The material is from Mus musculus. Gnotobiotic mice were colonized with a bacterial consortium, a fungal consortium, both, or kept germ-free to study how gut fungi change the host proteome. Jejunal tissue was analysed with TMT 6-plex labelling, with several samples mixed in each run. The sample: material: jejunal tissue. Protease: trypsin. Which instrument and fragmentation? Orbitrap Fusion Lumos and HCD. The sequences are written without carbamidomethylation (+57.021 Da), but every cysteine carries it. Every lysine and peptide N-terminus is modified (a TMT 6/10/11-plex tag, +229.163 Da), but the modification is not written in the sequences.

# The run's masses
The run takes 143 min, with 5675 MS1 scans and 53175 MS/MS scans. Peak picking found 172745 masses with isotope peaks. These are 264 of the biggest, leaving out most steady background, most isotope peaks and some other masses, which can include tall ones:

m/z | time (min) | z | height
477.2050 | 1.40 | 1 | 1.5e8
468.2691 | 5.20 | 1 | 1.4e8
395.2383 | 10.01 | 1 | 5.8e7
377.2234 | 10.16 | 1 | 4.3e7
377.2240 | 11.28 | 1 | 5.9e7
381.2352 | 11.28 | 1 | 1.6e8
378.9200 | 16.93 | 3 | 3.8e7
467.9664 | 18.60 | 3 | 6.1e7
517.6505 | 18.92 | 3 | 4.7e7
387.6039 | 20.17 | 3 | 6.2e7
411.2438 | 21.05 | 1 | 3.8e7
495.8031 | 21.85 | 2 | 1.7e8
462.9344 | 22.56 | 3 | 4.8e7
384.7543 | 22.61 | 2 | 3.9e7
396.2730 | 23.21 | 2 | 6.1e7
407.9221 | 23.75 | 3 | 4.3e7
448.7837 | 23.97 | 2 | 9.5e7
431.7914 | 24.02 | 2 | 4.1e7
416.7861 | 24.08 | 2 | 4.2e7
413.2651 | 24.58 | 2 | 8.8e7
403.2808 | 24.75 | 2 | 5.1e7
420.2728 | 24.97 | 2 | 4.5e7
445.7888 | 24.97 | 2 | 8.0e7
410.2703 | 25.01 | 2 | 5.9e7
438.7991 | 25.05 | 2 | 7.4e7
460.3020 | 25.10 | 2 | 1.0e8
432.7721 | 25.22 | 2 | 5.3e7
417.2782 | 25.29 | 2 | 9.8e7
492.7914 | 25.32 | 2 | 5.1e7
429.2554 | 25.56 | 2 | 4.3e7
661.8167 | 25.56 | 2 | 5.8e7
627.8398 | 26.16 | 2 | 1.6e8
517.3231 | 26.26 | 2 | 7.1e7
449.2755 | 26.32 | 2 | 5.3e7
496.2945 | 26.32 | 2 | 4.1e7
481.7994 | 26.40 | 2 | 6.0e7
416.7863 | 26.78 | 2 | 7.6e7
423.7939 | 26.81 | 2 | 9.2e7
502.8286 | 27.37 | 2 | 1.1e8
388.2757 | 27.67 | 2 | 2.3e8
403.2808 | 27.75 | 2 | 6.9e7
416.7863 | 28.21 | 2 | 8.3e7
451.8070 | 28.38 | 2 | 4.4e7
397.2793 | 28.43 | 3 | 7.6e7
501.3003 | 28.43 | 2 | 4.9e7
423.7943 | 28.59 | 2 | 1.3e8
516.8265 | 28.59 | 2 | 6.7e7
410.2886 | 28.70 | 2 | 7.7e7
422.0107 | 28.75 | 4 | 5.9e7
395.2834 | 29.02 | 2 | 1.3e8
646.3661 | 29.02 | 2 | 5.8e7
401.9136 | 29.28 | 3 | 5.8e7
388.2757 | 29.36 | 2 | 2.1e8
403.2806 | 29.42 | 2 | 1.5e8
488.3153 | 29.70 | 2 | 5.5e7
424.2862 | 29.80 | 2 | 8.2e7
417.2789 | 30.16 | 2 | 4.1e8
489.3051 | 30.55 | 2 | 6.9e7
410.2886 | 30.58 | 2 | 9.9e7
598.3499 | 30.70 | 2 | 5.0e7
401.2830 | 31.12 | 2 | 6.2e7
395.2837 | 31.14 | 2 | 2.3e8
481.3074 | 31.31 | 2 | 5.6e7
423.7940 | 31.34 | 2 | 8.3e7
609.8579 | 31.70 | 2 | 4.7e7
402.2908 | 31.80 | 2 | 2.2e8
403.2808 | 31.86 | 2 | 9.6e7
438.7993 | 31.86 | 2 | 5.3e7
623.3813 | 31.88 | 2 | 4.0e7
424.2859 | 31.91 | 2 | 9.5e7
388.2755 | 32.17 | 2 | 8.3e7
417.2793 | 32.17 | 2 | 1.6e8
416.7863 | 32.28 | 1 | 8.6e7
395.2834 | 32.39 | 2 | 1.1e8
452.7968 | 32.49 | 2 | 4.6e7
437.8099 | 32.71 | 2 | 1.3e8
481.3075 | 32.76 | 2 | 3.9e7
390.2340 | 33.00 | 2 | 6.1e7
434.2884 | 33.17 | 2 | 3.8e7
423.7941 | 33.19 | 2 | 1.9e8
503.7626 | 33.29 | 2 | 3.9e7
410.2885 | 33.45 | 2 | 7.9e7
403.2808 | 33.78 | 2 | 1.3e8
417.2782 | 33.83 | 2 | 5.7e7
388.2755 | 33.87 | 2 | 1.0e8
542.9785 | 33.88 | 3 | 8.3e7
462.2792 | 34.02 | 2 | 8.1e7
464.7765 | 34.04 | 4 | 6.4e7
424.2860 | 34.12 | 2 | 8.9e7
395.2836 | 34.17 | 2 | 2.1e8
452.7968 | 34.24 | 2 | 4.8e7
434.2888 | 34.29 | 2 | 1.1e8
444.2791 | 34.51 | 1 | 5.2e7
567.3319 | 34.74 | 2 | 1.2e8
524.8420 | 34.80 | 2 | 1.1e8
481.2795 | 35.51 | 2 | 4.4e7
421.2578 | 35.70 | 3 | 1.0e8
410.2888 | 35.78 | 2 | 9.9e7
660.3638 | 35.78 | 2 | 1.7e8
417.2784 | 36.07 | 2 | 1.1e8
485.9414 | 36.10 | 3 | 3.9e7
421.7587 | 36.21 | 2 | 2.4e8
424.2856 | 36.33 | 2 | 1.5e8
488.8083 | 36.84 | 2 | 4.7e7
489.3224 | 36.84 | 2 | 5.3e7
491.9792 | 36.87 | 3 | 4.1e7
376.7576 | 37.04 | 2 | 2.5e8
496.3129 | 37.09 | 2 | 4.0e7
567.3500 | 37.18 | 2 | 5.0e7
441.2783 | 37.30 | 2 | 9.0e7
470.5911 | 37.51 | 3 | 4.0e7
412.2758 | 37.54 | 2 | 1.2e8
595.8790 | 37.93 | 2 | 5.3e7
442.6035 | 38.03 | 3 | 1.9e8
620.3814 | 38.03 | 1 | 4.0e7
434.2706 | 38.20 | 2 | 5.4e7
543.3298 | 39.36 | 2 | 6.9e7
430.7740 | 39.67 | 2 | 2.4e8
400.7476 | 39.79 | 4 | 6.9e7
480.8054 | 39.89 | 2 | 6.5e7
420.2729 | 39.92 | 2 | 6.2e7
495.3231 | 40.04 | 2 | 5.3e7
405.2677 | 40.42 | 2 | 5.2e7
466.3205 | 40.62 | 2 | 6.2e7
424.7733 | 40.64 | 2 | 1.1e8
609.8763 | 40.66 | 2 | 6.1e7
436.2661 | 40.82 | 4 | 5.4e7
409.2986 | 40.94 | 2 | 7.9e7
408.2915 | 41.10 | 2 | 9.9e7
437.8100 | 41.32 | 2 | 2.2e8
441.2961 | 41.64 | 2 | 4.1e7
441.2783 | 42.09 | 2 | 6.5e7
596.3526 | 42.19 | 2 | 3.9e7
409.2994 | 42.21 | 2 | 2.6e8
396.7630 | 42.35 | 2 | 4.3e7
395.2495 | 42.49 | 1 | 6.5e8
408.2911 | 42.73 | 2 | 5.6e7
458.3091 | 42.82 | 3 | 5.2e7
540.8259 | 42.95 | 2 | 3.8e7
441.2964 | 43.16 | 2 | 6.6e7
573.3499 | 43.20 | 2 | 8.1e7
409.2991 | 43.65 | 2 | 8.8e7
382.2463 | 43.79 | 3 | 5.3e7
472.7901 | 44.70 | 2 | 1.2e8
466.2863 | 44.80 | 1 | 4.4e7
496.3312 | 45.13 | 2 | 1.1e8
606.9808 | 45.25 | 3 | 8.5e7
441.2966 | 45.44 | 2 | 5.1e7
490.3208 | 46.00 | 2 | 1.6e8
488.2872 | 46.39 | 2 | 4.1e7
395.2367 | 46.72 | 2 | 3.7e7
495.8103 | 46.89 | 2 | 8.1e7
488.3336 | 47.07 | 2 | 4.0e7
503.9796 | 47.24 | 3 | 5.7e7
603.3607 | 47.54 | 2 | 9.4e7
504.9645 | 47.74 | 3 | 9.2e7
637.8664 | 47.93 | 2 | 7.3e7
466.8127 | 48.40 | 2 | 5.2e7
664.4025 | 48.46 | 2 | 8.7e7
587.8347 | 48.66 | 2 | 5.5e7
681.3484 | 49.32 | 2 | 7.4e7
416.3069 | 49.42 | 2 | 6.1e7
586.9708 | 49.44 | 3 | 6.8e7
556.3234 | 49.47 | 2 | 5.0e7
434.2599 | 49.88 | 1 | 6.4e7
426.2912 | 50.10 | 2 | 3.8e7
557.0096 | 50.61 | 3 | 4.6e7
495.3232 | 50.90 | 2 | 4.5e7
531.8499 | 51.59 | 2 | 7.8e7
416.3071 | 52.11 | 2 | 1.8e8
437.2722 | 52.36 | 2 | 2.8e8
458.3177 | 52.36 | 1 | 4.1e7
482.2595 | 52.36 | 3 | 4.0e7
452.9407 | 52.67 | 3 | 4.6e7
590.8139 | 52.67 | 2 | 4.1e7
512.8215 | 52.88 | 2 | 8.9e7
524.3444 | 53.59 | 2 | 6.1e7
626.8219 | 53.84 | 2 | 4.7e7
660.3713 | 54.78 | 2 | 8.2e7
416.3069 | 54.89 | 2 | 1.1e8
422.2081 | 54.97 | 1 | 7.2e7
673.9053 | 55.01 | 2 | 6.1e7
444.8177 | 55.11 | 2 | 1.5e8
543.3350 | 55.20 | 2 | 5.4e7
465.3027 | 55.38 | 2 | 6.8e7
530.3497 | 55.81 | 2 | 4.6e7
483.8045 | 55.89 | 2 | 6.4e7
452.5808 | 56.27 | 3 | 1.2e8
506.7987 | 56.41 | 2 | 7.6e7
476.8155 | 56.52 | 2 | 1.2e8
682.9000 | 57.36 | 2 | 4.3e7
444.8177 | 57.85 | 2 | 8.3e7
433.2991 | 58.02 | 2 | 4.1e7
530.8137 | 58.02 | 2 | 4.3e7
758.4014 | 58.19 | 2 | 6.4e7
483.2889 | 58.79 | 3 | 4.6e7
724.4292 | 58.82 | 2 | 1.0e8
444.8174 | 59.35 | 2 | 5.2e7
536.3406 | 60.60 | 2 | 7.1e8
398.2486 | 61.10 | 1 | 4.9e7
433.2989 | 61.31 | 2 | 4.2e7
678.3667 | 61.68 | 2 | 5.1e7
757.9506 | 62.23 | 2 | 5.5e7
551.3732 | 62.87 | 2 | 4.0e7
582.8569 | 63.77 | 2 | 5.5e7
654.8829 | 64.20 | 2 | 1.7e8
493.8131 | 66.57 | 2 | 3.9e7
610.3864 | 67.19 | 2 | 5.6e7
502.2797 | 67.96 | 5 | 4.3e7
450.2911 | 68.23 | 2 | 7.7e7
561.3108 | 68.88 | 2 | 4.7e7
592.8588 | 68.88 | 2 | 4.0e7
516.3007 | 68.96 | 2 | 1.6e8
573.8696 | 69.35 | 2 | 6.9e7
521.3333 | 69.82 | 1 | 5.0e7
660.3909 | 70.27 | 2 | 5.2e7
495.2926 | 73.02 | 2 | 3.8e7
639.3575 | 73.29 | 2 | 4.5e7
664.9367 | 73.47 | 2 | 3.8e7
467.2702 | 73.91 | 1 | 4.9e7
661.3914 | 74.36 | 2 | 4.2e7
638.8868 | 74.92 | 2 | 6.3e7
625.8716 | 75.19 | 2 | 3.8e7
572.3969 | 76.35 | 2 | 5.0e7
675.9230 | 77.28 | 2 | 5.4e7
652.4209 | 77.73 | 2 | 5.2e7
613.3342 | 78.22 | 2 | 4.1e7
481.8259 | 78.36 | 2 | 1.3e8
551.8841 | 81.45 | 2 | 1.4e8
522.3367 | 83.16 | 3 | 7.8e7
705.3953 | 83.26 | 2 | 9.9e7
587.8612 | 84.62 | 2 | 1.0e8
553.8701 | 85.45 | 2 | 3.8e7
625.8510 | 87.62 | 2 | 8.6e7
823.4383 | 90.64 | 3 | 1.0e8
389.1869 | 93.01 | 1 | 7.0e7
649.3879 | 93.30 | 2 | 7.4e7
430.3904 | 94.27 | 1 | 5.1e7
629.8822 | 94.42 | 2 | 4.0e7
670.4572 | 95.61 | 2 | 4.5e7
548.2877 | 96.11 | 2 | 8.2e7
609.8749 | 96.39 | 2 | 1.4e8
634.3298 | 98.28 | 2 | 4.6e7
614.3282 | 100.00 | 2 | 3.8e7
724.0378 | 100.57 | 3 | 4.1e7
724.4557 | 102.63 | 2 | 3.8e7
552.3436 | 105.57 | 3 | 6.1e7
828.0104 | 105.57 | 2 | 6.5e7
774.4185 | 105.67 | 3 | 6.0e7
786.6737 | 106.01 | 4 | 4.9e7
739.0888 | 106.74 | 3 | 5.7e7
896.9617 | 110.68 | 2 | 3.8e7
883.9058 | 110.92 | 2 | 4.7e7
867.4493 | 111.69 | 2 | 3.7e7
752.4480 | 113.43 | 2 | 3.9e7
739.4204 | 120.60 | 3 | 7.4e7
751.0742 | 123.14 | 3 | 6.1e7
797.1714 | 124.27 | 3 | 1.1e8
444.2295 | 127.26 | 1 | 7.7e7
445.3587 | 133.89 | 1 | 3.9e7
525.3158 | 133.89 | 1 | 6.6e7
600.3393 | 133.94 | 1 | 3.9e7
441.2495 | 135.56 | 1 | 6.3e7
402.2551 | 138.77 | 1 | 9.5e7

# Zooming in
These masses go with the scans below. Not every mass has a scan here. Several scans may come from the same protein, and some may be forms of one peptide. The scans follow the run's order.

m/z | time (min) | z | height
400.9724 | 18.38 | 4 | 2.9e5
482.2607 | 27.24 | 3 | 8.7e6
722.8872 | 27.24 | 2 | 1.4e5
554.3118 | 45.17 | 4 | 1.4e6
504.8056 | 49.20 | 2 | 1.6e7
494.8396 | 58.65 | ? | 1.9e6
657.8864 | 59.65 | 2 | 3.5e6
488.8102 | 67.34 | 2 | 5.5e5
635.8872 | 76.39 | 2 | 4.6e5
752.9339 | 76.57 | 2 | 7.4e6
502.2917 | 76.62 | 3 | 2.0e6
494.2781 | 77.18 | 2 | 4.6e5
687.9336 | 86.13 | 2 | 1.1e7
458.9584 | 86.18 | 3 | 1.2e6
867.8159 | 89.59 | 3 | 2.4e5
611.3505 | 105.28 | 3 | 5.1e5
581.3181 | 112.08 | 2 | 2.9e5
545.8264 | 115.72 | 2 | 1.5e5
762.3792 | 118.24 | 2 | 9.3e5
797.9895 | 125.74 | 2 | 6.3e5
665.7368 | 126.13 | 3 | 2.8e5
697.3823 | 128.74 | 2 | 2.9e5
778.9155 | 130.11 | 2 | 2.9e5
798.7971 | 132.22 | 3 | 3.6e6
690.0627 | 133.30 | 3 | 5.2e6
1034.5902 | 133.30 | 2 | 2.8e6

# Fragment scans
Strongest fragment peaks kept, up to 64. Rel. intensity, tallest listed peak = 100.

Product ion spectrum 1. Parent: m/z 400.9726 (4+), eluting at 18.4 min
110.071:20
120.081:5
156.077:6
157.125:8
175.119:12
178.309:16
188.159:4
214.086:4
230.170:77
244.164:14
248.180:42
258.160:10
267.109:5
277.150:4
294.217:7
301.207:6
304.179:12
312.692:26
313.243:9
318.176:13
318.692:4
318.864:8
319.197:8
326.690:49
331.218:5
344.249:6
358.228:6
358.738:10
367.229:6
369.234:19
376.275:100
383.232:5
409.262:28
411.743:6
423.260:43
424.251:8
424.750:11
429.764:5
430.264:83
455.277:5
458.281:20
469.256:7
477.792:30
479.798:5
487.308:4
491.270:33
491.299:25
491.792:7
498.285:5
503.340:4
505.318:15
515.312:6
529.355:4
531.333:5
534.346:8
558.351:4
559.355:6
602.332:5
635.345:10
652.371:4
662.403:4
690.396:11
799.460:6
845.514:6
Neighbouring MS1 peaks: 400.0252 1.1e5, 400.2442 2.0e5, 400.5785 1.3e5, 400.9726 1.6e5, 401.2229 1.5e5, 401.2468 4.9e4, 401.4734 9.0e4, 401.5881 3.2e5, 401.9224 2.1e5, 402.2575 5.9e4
Best match: REHLTDEDK
Match confidence: 99%
What each peak is:
m/z 110.071: imm. H
m/z 230.170: cleaved tag
m/z 258.160: b2^2
m/z 318.176: b3-NH3^2
m/z 326.690: b3^2
m/z 376.275: y1
m/z 383.232: b4^2
m/z 424.750: b5-H2O^2
m/z 491.270: b6^2
m/z 491.299: y2
m/z 498.285: b2-NH3
m/z 515.312: b2
m/z 602.332: y3-H2O
m/z 635.345: b3-NH3
m/z 652.371: b3

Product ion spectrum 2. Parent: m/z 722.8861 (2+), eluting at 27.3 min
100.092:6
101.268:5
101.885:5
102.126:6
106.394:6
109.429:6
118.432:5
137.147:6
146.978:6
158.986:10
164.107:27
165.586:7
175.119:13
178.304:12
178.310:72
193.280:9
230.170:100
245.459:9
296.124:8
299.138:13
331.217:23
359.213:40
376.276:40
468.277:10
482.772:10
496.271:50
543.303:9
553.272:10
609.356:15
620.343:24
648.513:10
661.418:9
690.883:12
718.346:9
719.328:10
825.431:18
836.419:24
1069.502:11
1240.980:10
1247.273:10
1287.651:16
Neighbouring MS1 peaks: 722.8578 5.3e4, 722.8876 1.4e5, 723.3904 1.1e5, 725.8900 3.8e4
Compared with scan 1, the neutral mass is about 156.10 Da lighter. The peaks in common include that scan's y1. Shifted by that mass: that scan's b2 to 359.213 (b1 here), b3 to 496.271 (b2 here).
Best match: EHLTDEDK
Match confidence: 95%
What each peak is:
m/z 230.170: cleaved tag
m/z 331.217: a1
m/z 359.213: b1
m/z 376.276: y1
m/z 468.277: a2
m/z 496.271: b2
m/z 609.356: b3
m/z 620.343: y3
m/z 718.346: y4-NH3
m/z 825.431: b5
m/z 836.419: y5
m/z 1069.502: b7

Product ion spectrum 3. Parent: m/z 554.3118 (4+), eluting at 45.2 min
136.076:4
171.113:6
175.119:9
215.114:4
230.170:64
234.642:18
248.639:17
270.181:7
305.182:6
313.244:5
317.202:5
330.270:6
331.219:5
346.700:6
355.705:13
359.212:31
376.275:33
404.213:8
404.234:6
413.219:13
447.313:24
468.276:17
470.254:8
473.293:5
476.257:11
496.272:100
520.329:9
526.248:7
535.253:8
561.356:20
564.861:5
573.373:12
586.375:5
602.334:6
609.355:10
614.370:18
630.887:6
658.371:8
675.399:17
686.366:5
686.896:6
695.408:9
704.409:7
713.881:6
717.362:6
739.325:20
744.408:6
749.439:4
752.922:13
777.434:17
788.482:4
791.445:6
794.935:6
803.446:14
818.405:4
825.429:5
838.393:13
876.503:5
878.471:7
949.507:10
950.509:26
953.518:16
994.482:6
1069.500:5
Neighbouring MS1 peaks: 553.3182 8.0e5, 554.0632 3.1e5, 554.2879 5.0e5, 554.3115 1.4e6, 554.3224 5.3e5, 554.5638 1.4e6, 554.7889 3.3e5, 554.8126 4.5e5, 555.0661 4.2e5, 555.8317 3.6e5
Relative to scan 2, this peptide measures about 769.46 Da heavier. Shared peaks include that scan's b1, b2, b3, b5, b7 and y1.
Best match: EHLTDEDKLNNAK
Match confidence: 99%
What each peak is:
m/z 230.170: cleaved tag
m/z 248.639: b2^2
m/z 305.182: b3^2
m/z 331.219: a1
m/z 346.700: b4-H2O^2
m/z 355.705: b4^2
m/z 359.212: b1
m/z 376.275: y1
m/z 404.213: b5-H2O^2
m/z 413.219: b5^2
m/z 447.313: y2
m/z 468.276: a2
m/z 473.293: internal DK
m/z 476.257: b8^3
m/z 496.272: b2
m/z 526.248: b7-H2O^2
m/z 535.253: b7^2
m/z 561.356: y3
m/z 564.861: y6-NH3^2
m/z 573.373: y6^2
m/z 586.375: internal DKL
m/z 602.334: internal EDK
m/z 609.355: b3
m/z 630.887: y7^2
m/z 658.371: y4-NH3
m/z 675.399: y4
m/z 686.896: y8-NH3^2
m/z 695.408: y8^2
m/z 713.881: b8^2
m/z 717.362: internal DEDK
m/z 744.408: y9-NH3^2
m/z 752.922: y9^2
m/z 788.482: y5
m/z 794.935: y10-NH3^2
m/z 803.446: y10^2
m/z 825.429: b5
m/z 1069.500: b7

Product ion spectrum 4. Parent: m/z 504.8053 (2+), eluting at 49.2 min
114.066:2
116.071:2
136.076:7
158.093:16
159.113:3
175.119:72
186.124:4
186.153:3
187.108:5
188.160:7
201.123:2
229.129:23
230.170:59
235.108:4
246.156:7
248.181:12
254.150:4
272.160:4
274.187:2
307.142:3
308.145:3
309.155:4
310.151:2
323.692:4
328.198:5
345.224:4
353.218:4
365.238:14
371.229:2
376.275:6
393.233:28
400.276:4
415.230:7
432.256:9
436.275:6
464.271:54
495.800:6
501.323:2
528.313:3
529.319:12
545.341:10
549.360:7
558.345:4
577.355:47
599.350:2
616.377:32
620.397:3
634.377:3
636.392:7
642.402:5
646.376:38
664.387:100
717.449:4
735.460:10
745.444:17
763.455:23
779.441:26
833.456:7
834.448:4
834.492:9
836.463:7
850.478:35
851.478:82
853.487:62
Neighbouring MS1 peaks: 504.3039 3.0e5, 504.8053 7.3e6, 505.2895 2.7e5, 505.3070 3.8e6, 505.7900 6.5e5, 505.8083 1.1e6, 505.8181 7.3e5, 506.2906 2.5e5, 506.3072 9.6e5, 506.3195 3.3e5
Best match: YAISVAR
Match confidence: 99%
What each peak is:
m/z 136.076: imm. Y
m/z 158.093: y1-NH3
m/z 159.113: internal SV-CO
m/z 175.119: y1
m/z 187.108: internal SV
m/z 201.123: internal IS
m/z 229.129: y2-NH3
m/z 230.170: cleaved tag
m/z 246.156: y2
m/z 254.150: internal AIS-H2O
m/z 272.160: internal AIS
m/z 328.198: y3-NH3
m/z 345.224: y3
m/z 365.238: a1
m/z 371.229: internal AISV
m/z 393.233: b1
m/z 415.230: y4-NH3
m/z 432.256: y4
m/z 436.275: a2
m/z 464.271: b2
m/z 495.800: parent-H2O^2
m/z 528.313: y5-NH3
m/z 545.341: y5
m/z 549.360: a3
m/z 577.355: b3
m/z 599.350: y6-NH3
m/z 616.377: y6
m/z 636.392: a4
m/z 646.376: b4-H2O
m/z 664.387: b4
m/z 735.460: a5
m/z 745.444: b5-H2O
m/z 763.455: b5
m/z 834.492: b6

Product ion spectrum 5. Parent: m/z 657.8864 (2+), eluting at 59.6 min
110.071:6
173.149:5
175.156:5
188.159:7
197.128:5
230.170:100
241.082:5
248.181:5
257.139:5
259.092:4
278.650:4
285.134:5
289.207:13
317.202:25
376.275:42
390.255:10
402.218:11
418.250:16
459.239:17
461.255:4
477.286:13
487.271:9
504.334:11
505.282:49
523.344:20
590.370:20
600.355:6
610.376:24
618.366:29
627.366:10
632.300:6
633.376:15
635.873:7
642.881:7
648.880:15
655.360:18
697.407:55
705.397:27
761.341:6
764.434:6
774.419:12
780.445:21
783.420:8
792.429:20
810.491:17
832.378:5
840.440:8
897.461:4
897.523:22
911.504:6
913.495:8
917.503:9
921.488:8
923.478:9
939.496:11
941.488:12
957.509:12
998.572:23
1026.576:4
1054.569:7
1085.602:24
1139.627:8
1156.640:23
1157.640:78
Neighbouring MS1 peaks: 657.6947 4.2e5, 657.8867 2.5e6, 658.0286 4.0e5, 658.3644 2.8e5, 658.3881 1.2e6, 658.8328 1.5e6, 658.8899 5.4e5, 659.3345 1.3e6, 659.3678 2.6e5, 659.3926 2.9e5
Best match: STSISSFK
Match confidence: 99%
What each peak is:
m/z 230.170: cleaved tag
m/z 289.207: a1
m/z 317.202: b1
m/z 376.275: y1
m/z 390.255: a2
m/z 418.250: b2
m/z 477.286: a3
m/z 487.271: b3-H2O
m/z 505.282: b3
m/z 523.344: y2
m/z 590.370: a4
m/z 600.355: b4-H2O
m/z 610.376: y3
m/z 618.366: b4
m/z 648.880: parent-H2O^2
m/z 697.407: y4
m/z 705.397: b5
m/z 764.434: a6
m/z 774.419: b6-H2O
m/z 792.429: b6
m/z 810.491: y5
m/z 897.523: y6
m/z 911.504: a7
m/z 921.488: b7-H2O
m/z 939.496: b7
m/z 998.572: y7
Probably mixed in: GDGPVQGTIHFEQK, charge 3, m/z 657.69; its peaks: b2 402.218, b3 459.239, y2 504.334, y3 633.376, b5 655.360, y4 780.445, b6 783.420, b7 840.440, y5 917.503, b8 941.488, b9 1054.569

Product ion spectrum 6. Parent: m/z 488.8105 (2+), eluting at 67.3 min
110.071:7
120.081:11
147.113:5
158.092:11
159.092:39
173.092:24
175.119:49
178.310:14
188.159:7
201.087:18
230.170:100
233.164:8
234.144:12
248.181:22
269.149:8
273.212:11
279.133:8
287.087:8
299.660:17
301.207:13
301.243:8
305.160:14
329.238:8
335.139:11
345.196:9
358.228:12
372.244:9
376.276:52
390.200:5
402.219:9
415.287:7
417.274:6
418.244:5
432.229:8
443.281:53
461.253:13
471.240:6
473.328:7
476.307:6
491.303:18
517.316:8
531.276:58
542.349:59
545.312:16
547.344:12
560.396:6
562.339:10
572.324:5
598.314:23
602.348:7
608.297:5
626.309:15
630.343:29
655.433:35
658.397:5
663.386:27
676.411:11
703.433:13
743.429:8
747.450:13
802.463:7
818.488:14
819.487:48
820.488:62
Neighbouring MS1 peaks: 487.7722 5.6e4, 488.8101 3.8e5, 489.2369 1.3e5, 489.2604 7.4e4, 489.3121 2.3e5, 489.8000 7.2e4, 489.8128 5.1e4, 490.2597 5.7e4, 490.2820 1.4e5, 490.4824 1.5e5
Best match: AAAVLFR
Match confidence: 98%
What each peak is:
m/z 120.081: imm. F
m/z 158.092: y1-NH3
m/z 175.119: y1
m/z 230.170: cleaved tag
m/z 273.212: a1
m/z 301.207: b1
m/z 305.160: y2-NH3
m/z 372.244: b2
m/z 415.287: a3
m/z 418.244: y3-NH3
m/z 443.281: b3
m/z 517.316: y4-NH3
m/z 542.349: b4
m/z 655.433: b5
m/z 676.411: y6

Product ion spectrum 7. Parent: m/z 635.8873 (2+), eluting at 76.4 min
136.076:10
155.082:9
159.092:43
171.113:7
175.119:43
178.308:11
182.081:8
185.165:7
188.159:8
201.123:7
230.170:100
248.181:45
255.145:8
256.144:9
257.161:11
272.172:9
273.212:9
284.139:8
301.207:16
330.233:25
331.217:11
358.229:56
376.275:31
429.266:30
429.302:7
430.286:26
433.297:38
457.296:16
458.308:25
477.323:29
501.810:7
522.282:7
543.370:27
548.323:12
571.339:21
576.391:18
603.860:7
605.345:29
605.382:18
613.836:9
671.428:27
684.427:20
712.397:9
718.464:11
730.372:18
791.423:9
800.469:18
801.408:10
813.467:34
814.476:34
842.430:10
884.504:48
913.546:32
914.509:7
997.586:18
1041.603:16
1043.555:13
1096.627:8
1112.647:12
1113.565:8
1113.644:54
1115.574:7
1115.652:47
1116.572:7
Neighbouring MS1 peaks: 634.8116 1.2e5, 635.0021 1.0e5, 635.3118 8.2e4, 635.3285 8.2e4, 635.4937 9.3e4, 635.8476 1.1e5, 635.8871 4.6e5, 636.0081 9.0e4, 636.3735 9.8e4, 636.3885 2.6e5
Best match: QVGGIEALVR
Match confidence: 99%
What each peak is:
m/z 175.119: y1
m/z 230.170: cleaved tag
m/z 257.161: y2-NH3
m/z 330.233: a1
m/z 358.229: b1
m/z 429.302: a2
m/z 457.296: b2
m/z 458.308: y4
m/z 571.339: b4
m/z 684.427: b5
m/z 813.467: b6
m/z 814.476: y8
m/z 884.504: b7
m/z 913.546: y9
m/z 997.586: b8

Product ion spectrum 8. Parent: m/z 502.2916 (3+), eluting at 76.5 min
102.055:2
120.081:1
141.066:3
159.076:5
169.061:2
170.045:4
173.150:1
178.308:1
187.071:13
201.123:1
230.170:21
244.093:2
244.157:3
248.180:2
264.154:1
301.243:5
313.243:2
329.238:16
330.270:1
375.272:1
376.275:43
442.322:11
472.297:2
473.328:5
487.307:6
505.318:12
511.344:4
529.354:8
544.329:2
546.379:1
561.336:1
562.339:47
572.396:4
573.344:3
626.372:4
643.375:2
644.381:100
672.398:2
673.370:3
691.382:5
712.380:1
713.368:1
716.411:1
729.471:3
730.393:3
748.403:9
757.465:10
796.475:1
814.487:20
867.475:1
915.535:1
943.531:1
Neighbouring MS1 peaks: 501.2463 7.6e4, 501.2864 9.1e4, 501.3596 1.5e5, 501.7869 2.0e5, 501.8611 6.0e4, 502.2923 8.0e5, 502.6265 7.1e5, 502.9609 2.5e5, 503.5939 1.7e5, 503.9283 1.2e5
Best match: VLSDLGEGEK
Match confidence: 99%
What each peak is:
m/z 102.055: imm. E
m/z 159.076: internal GE-CO
m/z 169.061: internal GE-H2O
m/z 187.071: internal GE
m/z 201.123: internal LS
m/z 230.170: cleaved tag
m/z 244.093: internal GEG
m/z 244.157: y2-H2O^2
m/z 301.243: a1
m/z 329.238: b1
m/z 376.275: y1
m/z 442.322: b2
m/z 487.307: y2-H2O
m/z 505.318: y2
m/z 511.344: b3-H2O
m/z 529.354: b3
m/z 544.329: y3-H2O
m/z 562.339: y3
m/z 626.372: b4-H2O
m/z 644.381: b4
m/z 673.370: y4-H2O
m/z 691.382: y4
m/z 729.471: a5
m/z 730.393: y5-H2O
m/z 748.403: y5
m/z 757.465: b5
m/z 796.475: b6-H2O
m/z 814.487: b6
m/z 915.535: a7
m/z 943.531: b7

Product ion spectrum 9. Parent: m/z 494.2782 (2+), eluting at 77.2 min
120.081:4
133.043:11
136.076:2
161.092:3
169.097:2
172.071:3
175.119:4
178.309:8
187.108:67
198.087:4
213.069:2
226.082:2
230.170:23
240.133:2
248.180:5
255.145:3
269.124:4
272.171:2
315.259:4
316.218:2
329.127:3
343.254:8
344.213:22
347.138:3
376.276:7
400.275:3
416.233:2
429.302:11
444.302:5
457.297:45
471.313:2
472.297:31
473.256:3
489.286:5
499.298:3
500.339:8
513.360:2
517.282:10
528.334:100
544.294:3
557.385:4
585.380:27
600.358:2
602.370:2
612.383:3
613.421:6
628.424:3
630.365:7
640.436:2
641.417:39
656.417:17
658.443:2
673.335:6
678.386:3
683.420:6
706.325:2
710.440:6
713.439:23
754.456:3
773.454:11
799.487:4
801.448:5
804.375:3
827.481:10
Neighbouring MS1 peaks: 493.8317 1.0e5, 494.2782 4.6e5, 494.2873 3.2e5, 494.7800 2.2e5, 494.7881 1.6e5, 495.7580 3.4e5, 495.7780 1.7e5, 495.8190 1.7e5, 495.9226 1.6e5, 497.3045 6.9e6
Best match: NLALCPA
Match confidence: 90%
What each peak is:
m/z 133.043: imm. C(cam)
m/z 169.097: y2-H2O
m/z 187.108: y2
m/z 230.170: cleaved tag
m/z 316.218: a1
m/z 329.127: y3-H2O
m/z 344.213: b1
m/z 347.138: y3
m/z 429.302: a2
m/z 457.297: b2
m/z 500.339: a3
m/z 528.334: b3
m/z 613.421: a4
m/z 641.417: b4
m/z 773.454: a5
m/z 801.448: b5

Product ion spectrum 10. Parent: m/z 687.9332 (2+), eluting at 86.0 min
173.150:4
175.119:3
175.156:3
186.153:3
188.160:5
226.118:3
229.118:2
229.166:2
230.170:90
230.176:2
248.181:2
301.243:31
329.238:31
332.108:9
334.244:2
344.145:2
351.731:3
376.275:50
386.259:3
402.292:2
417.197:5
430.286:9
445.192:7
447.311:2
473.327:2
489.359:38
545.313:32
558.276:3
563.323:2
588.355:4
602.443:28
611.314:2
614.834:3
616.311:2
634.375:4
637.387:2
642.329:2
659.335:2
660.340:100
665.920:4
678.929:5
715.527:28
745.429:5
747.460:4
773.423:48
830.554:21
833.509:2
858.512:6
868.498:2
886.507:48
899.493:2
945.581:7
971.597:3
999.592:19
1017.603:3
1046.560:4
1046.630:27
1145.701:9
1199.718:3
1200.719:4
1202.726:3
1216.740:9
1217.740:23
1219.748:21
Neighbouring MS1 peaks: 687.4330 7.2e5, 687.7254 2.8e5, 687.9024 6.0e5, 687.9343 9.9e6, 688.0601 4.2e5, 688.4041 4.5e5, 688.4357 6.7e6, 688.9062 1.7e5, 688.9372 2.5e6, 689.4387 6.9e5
Best match: VTDDIIIK
Match confidence: 99%
What each peak is:
m/z 229.118: internal DI
m/z 230.170: cleaved tag
m/z 301.243: a1
m/z 329.238: b1
m/z 332.108: internal TDD
m/z 344.145: internal DDI
m/z 376.275: y1
m/z 402.292: a2
m/z 430.286: b2
m/z 445.192: internal TDDI
m/z 489.359: y2
m/z 545.313: b3
m/z 602.443: y3
m/z 642.329: b4-H2O
m/z 660.340: b4
m/z 678.929: parent-H2O^2
m/z 715.527: y4
m/z 745.429: a5
m/z 773.423: b5
m/z 830.554: y5
m/z 858.512: a6
m/z 868.498: b6-H2O
m/z 886.507: b6
m/z 945.581: y6
m/z 971.597: a7
m/z 999.592: b7
m/z 1046.630: y7
Probably mixed in: VFASLPQVER, charge 2, m/z 687.90; its peaks: y1 175.119, b4 634.375, b5 747.460, y8 899.493, y9 1046.560

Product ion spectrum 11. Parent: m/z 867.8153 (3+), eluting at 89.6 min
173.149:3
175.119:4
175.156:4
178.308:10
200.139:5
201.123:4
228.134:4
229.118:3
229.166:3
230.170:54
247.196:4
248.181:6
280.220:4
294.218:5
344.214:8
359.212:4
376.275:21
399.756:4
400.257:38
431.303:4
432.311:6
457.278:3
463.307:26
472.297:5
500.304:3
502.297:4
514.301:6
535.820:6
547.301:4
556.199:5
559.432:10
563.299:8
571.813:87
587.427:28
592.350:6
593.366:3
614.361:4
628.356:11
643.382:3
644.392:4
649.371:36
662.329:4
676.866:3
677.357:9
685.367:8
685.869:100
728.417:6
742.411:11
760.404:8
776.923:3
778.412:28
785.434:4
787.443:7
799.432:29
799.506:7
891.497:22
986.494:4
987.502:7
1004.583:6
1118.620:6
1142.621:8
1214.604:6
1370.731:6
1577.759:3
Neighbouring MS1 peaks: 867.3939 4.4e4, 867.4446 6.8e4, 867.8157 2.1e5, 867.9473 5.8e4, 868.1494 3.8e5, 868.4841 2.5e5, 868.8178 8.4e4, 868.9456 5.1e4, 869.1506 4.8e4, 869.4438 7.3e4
Best match: KPDNNDIDLNLLEGESK
Match confidence: 99%
What each peak is:
m/z 200.139: internal LN-CO
m/z 201.123: internal DI-CO
m/z 228.134: internal LN
m/z 229.118: internal DI
m/z 230.170: cleaved tag
m/z 294.218: b1^2
m/z 376.275: y1
m/z 400.257: b3^2
m/z 457.278: b4^2
m/z 463.307: y2
m/z 514.301: b5^2
m/z 556.199: internal PDNND
m/z 559.432: a1
m/z 563.299: b6-NH3^2
m/z 571.813: b6^2
m/z 587.427: b1
m/z 592.350: y3
m/z 628.356: b7^2
m/z 649.371: y4
m/z 676.866: b8-H2O^2
m/z 677.357: b8-NH3^2
m/z 685.869: b8^2
m/z 742.411: b9^2
m/z 760.404: y5-H2O
m/z 778.412: y5
m/z 799.432: b10^2
m/z 799.506: b3
m/z 891.497: y6
m/z 1004.583: y7
m/z 1118.620: y8
m/z 1142.621: b6
m/z 1370.731: b8

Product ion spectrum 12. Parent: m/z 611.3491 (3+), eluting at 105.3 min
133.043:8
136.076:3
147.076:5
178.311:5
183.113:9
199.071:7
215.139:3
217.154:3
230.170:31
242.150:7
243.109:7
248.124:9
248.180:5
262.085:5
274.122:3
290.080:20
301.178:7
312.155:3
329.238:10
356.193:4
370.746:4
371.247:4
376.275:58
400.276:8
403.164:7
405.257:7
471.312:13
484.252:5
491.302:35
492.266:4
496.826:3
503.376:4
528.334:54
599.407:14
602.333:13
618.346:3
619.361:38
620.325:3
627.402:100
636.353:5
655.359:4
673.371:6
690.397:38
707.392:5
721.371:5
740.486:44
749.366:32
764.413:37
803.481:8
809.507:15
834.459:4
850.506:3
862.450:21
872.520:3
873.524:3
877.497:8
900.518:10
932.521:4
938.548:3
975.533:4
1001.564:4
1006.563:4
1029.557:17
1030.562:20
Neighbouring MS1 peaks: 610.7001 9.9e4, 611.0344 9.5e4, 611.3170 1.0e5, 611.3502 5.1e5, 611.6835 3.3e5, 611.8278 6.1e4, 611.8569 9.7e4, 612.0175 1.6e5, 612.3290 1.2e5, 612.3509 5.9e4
Best match: VAAGVLCELAQDK
Match confidence: 99%
What each peak is:
m/z 133.043: imm. C(cam)
m/z 230.170: cleaved tag
m/z 262.085: internal CE-CO
m/z 274.122: internal LC
m/z 290.080: internal CE
m/z 301.178: y3-H2O^2
m/z 329.238: b1
m/z 376.275: y1
m/z 400.276: b2
m/z 403.164: internal LCE
m/z 471.312: b3
m/z 491.302: y2
m/z 528.334: b4
m/z 599.407: a5
m/z 602.333: y3-NH3
m/z 619.361: y3
m/z 627.402: b5
m/z 673.371: y4-NH3
m/z 690.397: y4
m/z 740.486: b6
m/z 803.481: y5
m/z 872.520: a7
m/z 900.518: b7
m/z 932.521: y6
m/z 1001.564: a8
m/z 1029.557: b8
m/z 1030.562: b8 M+1

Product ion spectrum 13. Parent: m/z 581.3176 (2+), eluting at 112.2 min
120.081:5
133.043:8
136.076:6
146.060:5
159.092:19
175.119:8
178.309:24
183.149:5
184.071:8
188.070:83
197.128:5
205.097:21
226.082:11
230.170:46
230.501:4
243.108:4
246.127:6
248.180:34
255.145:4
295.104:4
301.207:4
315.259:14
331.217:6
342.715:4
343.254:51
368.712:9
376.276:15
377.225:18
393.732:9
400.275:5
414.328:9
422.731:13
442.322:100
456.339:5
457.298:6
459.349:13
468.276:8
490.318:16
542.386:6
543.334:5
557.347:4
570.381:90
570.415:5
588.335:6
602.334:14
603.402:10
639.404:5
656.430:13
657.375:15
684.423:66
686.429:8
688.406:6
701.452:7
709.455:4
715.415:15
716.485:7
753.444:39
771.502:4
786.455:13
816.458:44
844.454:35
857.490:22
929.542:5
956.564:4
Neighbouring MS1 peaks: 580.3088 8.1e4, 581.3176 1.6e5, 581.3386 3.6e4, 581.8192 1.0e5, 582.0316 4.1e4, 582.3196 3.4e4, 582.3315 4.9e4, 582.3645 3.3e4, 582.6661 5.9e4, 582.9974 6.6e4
Best match: LVQNCLW
Match confidence: 98%
What each peak is:
m/z 133.043: imm. C(cam)
m/z 159.092: imm. W
m/z 205.097: y1
m/z 230.170: cleaved tag
m/z 315.259: a1
m/z 343.254: b1
m/z 414.328: a2
m/z 442.322: b2
m/z 542.386: a3
m/z 570.381: b3
m/z 656.430: a4
m/z 684.423: b4
m/z 816.458: a5
m/z 844.454: b5

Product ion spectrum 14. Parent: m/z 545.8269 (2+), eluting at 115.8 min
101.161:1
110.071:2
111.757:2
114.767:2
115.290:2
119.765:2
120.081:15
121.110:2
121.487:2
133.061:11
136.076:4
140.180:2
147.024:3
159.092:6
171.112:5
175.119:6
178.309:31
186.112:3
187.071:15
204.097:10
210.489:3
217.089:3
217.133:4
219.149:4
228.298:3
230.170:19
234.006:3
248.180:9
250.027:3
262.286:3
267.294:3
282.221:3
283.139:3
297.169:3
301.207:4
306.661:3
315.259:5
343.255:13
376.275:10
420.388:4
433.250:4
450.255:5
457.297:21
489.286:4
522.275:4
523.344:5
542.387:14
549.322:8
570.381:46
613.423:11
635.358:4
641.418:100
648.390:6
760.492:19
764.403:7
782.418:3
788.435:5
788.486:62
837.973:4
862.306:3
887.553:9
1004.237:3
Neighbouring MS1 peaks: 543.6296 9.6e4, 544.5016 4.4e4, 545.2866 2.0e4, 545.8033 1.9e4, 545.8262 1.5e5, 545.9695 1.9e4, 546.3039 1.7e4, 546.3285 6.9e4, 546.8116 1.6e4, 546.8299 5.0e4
Best match: LNLAFVAN
Match confidence: 99%
What each peak is:
m/z 120.081: imm. F
m/z 133.061: y1
m/z 171.112: internal VA
m/z 187.071: y2-NH3
m/z 204.097: y2
m/z 230.170: cleaved tag
m/z 315.259: a1
m/z 343.255: b1
m/z 457.297: b2
m/z 542.387: a3
m/z 570.381: b3
m/z 613.423: a4
m/z 641.418: b4
m/z 760.492: a5
m/z 788.486: b5
m/z 887.553: b6

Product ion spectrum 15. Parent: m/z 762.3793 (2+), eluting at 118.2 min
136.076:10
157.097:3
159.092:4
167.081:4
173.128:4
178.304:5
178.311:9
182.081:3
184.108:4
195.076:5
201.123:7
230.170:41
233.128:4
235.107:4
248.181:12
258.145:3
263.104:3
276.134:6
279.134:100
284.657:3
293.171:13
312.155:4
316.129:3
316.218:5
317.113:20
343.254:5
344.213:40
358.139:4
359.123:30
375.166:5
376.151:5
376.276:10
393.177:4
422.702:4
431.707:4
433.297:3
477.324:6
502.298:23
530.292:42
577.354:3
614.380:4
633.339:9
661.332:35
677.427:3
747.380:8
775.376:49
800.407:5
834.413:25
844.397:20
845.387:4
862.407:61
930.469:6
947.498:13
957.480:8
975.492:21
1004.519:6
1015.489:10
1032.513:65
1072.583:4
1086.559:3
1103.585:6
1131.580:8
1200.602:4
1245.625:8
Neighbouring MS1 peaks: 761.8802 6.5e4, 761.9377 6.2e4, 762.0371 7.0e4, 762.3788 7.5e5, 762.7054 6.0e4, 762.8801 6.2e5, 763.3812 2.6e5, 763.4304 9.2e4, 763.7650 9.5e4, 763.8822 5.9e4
Best match: NWMNSLGVNPY
Match confidence: 99%
What each peak is:
m/z 136.076: imm. Y
m/z 157.097: internal GV
m/z 159.092: imm. W
m/z 173.128: internal SL-CO
m/z 182.081: y1
m/z 201.123: internal SL
m/z 230.170: cleaved tag
m/z 258.145: internal SLG
m/z 279.134: y2
m/z 316.218: a1
m/z 344.213: b1
m/z 375.166: y3-H2O
m/z 376.151: y3-NH3
m/z 393.177: y3
m/z 502.298: a2
m/z 530.292: b2
m/z 633.339: a3
m/z 661.332: b3
m/z 747.380: a4
m/z 775.376: b4
m/z 834.413: a5
m/z 844.397: b5-H2O
m/z 845.387: b5-NH3
m/z 862.407: b5
m/z 947.498: a6
m/z 957.480: b6-H2O
m/z 975.492: b6
m/z 1004.519: a7
m/z 1015.489: b7-NH3
m/z 1032.513: b7
m/z 1103.585: a8
m/z 1131.580: b8
m/z 1245.625: b9

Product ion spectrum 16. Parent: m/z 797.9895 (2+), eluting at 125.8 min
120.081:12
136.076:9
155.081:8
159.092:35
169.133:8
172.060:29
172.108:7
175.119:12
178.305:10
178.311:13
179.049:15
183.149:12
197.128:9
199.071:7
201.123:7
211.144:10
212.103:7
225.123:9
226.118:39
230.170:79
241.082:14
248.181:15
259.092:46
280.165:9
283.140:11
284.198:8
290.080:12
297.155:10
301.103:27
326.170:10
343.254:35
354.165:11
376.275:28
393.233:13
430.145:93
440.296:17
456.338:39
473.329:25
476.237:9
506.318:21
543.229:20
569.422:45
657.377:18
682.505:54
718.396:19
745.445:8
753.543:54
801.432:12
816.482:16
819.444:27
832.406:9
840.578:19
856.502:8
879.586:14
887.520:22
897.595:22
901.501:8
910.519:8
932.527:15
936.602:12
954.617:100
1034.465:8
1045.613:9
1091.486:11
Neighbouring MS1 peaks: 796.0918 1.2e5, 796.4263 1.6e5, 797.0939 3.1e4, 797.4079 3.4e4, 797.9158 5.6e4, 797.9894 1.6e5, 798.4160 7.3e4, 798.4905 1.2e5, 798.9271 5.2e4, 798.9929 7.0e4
Best match: LIILASGGPQALVN
Match confidence: 99%
What each peak is:
m/z 212.103: internal GGP
m/z 230.170: cleaved tag
m/z 283.140: internal GPQ
m/z 284.198: internal ALV
m/z 297.155: internal PQA
m/z 343.254: b1
m/z 456.338: b2
m/z 569.422: b3
m/z 682.505: b4
m/z 753.543: b5
m/z 840.578: b6
m/z 879.586: b7-H2O
m/z 897.595: b7
m/z 936.602: b8-H2O
m/z 954.617: b8

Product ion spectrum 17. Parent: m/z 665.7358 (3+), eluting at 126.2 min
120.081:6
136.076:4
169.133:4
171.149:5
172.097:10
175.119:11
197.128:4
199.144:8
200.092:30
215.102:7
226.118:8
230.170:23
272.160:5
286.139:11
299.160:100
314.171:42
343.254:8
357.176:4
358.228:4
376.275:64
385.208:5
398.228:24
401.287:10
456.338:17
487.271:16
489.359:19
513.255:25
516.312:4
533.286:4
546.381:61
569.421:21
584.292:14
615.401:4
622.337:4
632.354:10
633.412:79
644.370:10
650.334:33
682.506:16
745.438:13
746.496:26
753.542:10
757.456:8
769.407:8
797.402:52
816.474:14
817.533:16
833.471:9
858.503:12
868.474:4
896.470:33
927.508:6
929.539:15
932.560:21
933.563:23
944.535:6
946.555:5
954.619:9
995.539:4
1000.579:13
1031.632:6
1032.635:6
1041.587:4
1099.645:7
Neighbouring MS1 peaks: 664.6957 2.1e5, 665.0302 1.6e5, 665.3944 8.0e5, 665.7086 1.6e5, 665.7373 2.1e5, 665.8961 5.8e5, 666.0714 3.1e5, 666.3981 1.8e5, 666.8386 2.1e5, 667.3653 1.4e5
Relative to scan 16, the neutral mass is about 400.22 Da heavier. Recurring here: scan 16's b1, b2, b3, b4, b5 and b8.
Best match: LIILASGGPQALVNIMR
Match confidence: 90%
What each peak is:
m/z 175.119: y1
m/z 230.170: cleaved tag
m/z 343.254: b1
m/z 456.338: b2
m/z 533.286: y4
m/z 569.421: b3
m/z 632.354: y5
m/z 682.506: b4
m/z 745.438: y6
m/z 753.542: b5
m/z 816.474: y7
m/z 927.508: y8-NH3
m/z 944.535: y8
m/z 954.619: b8
m/z 1041.587: y9

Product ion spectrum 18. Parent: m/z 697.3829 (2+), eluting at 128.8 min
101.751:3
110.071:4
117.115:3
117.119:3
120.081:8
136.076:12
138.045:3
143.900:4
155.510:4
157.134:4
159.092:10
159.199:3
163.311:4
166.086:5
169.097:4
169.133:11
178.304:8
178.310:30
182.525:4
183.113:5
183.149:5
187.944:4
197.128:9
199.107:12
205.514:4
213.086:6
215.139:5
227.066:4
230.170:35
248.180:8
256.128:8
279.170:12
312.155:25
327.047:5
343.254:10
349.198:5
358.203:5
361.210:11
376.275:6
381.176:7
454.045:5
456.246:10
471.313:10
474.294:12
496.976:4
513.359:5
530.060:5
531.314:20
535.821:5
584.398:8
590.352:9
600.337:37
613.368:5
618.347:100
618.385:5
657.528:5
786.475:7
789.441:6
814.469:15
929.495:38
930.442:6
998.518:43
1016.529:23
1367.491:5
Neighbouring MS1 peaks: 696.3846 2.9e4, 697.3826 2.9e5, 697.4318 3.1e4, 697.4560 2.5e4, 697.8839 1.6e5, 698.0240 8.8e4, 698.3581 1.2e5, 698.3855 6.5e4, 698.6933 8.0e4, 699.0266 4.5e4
Best match: MLGSPVDSVLF
Match confidence: 99%
What each peak is:
m/z 120.081: imm. F
m/z 166.086: y1
m/z 169.133: internal PV-CO
m/z 197.128: internal PV
m/z 230.170: cleaved tag
m/z 279.170: y2
m/z 312.155: internal PVD
m/z 361.210: b1
m/z 474.294: b2
m/z 531.314: b3
m/z 590.352: a4
m/z 600.337: b4-H2O
m/z 618.347: b4
m/z 786.475: a6
m/z 814.469: b6
m/z 929.495: b7
m/z 998.518: b8-H2O
m/z 1016.529: b8

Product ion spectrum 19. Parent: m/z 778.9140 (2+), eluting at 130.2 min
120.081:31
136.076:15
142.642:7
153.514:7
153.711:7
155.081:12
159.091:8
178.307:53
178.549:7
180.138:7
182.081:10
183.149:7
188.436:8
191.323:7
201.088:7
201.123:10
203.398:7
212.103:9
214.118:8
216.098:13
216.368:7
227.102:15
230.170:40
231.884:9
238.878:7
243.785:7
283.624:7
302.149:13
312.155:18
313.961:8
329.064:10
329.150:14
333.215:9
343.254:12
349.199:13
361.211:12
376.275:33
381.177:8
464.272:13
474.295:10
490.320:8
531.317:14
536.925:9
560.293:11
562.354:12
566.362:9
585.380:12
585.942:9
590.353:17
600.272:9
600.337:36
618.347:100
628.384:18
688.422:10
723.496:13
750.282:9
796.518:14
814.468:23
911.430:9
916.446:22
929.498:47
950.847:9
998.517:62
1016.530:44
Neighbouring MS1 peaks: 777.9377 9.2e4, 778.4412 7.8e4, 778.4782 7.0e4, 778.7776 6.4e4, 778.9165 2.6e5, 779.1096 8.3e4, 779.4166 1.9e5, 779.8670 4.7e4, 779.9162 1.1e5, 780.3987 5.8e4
Against scan 18, the neutral mass is about 163.06 Da heavier. The peaks in common include scan 18's b1, b2, b3, b4, b6, b7 and b8. Shifted by that mass: that scan's y1 to 329.150 (y2 here).
Best match: MLGSPVDSVLFY
Match confidence: 99%
What each peak is:
m/z 120.081: imm. F
m/z 136.076: imm. Y
m/z 182.081: y1
m/z 230.170: cleaved tag
m/z 312.155: internal PVD
m/z 329.150: y2
m/z 333.215: a1
m/z 361.211: b1
m/z 474.295: b2
m/z 531.317: b3
m/z 590.353: a4
m/z 600.337: b4-H2O
m/z 618.347: b4
m/z 814.468: b6
m/z 929.498: b7
m/z 998.517: b8-H2O
m/z 1016.530: b8

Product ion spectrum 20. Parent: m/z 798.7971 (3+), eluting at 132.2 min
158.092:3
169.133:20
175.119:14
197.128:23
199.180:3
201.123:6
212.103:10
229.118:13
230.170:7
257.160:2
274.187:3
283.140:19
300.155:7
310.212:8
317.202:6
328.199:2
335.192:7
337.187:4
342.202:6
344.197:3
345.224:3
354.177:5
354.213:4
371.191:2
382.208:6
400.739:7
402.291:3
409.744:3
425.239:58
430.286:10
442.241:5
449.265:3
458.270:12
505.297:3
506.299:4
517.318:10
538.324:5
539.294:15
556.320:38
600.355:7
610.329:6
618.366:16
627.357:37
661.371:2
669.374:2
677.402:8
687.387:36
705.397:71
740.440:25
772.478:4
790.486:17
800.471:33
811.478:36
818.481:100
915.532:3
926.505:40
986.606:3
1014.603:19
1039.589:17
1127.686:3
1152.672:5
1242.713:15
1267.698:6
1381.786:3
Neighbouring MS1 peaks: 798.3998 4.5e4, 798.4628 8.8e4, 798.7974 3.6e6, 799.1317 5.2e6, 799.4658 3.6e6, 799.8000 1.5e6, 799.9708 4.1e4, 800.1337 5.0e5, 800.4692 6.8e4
Best match: SISTSLPVLDLIDAIAPNAVR
Match confidence: 99%
What each peak is:
m/z 158.092: y1-NH3
m/z 169.133: internal PV-CO
m/z 175.119: y1
m/z 197.128: internal PV
m/z 201.123: internal IS
m/z 212.103: internal PN
m/z 229.118: internal LD
m/z 230.170: cleaved tag
m/z 257.160: y2-NH3
m/z 274.187: y2
m/z 283.140: internal APN
m/z 300.155: internal IDA
m/z 310.212: internal LPV
m/z 317.202: b1
m/z 328.199: y3-NH3
m/z 342.202: internal LDL
m/z 345.224: y3
m/z 354.177: internal APNA
m/z 371.191: internal DAIA
m/z 382.208: internal PNAV
m/z 402.291: a2
m/z 425.239: internal PVLD
m/z 430.286: b2
m/z 442.241: y4-NH3
m/z 517.318: b3
m/z 538.324: internal PVLDL
m/z 539.294: y5-NH3
m/z 556.320: y5
m/z 600.355: b4-H2O
m/z 610.329: y6-NH3
m/z 618.366: b4
m/z 627.357: y6
m/z 677.402: a5
m/z 687.387: b5-H2O
m/z 705.397: b5
m/z 740.440: y7
m/z 790.486: a6
m/z 800.471: b6-H2O
m/z 811.478: y8
m/z 818.481: b6
m/z 915.532: b7
m/z 926.505: y9
m/z 986.606: a8
m/z 1014.603: b8
m/z 1039.589: y10
m/z 1127.686: b9
m/z 1152.672: y11
m/z 1242.713: b10
m/z 1267.698: y12

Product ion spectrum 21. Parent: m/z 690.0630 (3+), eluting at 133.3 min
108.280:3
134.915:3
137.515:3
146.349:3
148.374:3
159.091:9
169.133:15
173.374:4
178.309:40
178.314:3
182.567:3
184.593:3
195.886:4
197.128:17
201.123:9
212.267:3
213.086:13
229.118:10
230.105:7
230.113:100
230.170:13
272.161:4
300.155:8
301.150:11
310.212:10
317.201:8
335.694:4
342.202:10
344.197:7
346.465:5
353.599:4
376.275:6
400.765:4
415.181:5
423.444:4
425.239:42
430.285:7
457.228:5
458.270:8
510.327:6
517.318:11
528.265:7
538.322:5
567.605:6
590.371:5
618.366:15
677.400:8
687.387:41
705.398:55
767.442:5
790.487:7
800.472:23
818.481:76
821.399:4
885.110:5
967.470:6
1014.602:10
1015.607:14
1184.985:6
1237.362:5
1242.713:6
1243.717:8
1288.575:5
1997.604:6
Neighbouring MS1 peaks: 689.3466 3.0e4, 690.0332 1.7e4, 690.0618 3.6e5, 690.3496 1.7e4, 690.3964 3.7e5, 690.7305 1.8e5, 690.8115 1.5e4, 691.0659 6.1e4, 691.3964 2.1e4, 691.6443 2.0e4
Relative to scan 20, the neutral mass is about 326.20 Da lighter. Recurring here: scan 20's b1, b2, b3, b4, b5, b6, b8 and b10. Moved by the same mass: that scan's y5 to 230.113 (y2 here), y6 to 301.150 (y3 here).
Best match: SISTSLPVLDLIDAIAPN
Match confidence: 99%
What each peak is:
m/z 169.133: internal PV-CO
m/z 197.128: internal PV
m/z 201.123: internal IS
m/z 213.086: y2-NH3
m/z 229.118: internal LD
m/z 230.113: y2
m/z 230.170: cleaved tag
m/z 300.155: internal IDA
m/z 301.150: y3
m/z 310.212: internal LPV
m/z 317.201: b1
m/z 342.202: internal LDL
m/z 425.239: internal PVLD
m/z 430.285: b2
m/z 457.228: internal DLID
m/z 517.318: b3
m/z 538.322: internal PVLDL
m/z 590.371: a4
m/z 618.366: b4
m/z 677.400: a5
m/z 687.387: b5-H2O
m/z 705.398: b5
m/z 790.487: a6
m/z 800.472: b6-H2O
m/z 818.481: b6
m/z 1014.602: b8
m/z 1242.713: b10
m/z 1243.717: b10 M+1

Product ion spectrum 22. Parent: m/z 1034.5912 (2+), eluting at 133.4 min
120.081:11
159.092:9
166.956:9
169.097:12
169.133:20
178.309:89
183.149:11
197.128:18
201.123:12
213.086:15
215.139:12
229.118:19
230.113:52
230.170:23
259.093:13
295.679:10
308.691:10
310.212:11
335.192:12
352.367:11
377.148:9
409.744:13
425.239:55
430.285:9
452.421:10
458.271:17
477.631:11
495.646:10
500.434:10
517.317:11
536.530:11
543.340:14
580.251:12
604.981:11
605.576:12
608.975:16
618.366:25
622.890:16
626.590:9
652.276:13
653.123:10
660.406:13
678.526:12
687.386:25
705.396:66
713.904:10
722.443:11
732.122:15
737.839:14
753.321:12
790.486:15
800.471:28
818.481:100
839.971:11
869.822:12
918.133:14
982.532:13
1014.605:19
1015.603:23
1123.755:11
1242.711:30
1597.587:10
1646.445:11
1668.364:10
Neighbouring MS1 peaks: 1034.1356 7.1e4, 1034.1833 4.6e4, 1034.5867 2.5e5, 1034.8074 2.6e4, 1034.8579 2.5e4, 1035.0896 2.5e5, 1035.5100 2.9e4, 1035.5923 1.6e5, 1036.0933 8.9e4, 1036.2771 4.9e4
Same neutral mass as scan 21, in a different charge state and at about the same time. The peaks in common include that scan's b2, b3, b4, b5, b6, b8, b10 and y2.
Best match: SISTSLPVLDLIDAIAPN
Match confidence: 90%
What each peak is:
m/z 213.086: y2-NH3
m/z 230.113: y2
m/z 230.170: cleaved tag
m/z 310.212: internal LPV
m/z 425.239: internal PVLD
m/z 430.285: b2
m/z 517.317: b3
m/z 618.366: b4
m/z 687.386: b5-H2O
m/z 705.396: b5
m/z 790.486: a6
m/z 800.471: b6-H2O
m/z 818.481: b6
m/z 1014.605: b8
m/z 1015.603: b8 M+1
m/z 1242.711: b10

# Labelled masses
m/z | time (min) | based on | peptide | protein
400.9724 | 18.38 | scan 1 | REHLTDEDK | Pls1
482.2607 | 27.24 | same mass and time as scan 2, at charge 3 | EHLTDEDK | Pls1
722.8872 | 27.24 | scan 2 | EHLTDEDK | Pls1
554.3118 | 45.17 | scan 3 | EHLTDEDKLNNAK | Pls1
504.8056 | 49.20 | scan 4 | YAISVAR | Pls1
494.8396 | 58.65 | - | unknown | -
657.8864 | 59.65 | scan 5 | STSISSFK | Pls1
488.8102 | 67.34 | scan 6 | AAAVLFR | Ctnnb1 (or a close relative)
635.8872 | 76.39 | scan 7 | QVGGIEALVR | Ctnnb1
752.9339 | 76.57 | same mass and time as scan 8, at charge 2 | VLSDLGEGEK | Pls1
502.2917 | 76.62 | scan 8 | VLSDLGEGEK | Pls1
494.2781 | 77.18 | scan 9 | NLALCPA | Ctnnb1 (or a close relative)
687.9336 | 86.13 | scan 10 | VTDDIIIK | Pls1
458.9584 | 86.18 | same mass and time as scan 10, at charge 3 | VTDDIIIK | Pls1
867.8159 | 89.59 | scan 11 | KPDNNDIDLNLLEGESK | Pls1
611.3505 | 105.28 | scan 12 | VAAGVLCELAQDK | Ctnnb1 (or a close relative)
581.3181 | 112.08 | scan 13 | LVQNCLW | Ctnnb1 (or a close relative)
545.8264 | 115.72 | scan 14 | LNLAFVAN | Pls1 (or a close relative)
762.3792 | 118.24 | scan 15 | NWMNSLGVNPY | Pls1
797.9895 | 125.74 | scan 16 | LIILASGGPQALVN | Ctnnb1
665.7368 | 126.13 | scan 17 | LIILASGGPQALVNIMR | Ctnnb1
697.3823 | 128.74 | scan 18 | MLGSPVDSVLF | Ctnnb1
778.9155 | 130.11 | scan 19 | MLGSPVDSVLFY | Ctnnb1
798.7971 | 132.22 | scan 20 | SISTSLPVLDLIDAIAPNAVR | Pls1
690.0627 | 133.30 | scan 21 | SISTSLPVLDLIDAIAPN | Pls1
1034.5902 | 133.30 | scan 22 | SISTSLPVLDLIDAIAPN | Pls1

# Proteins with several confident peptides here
- Scans 1, 2, 3, 4, 5, 8, 10, 11, 14, 15, 20, 21 and 22: 12 peptides of Plastin-1 (Pls1, Q3V0K9). These scans cover residues 364-371, 381-397, 404-414, 508-525, 537-544, 547-567 and 573-593 of its 630 residues. 1 of the peptides could also come from a close relative.
- Scans 6, 7, 9, 12, 13, 16, 17, 18 and 19: 9 peptides of Catenin beta-1 (Ctnnb1, Q02248). These scans cover residues 243-254, 313-329, 377-383, 440-449, 516-522, 613-625 and 655-661 of its 781 residues. 4 of the peptides could also come from a close relative.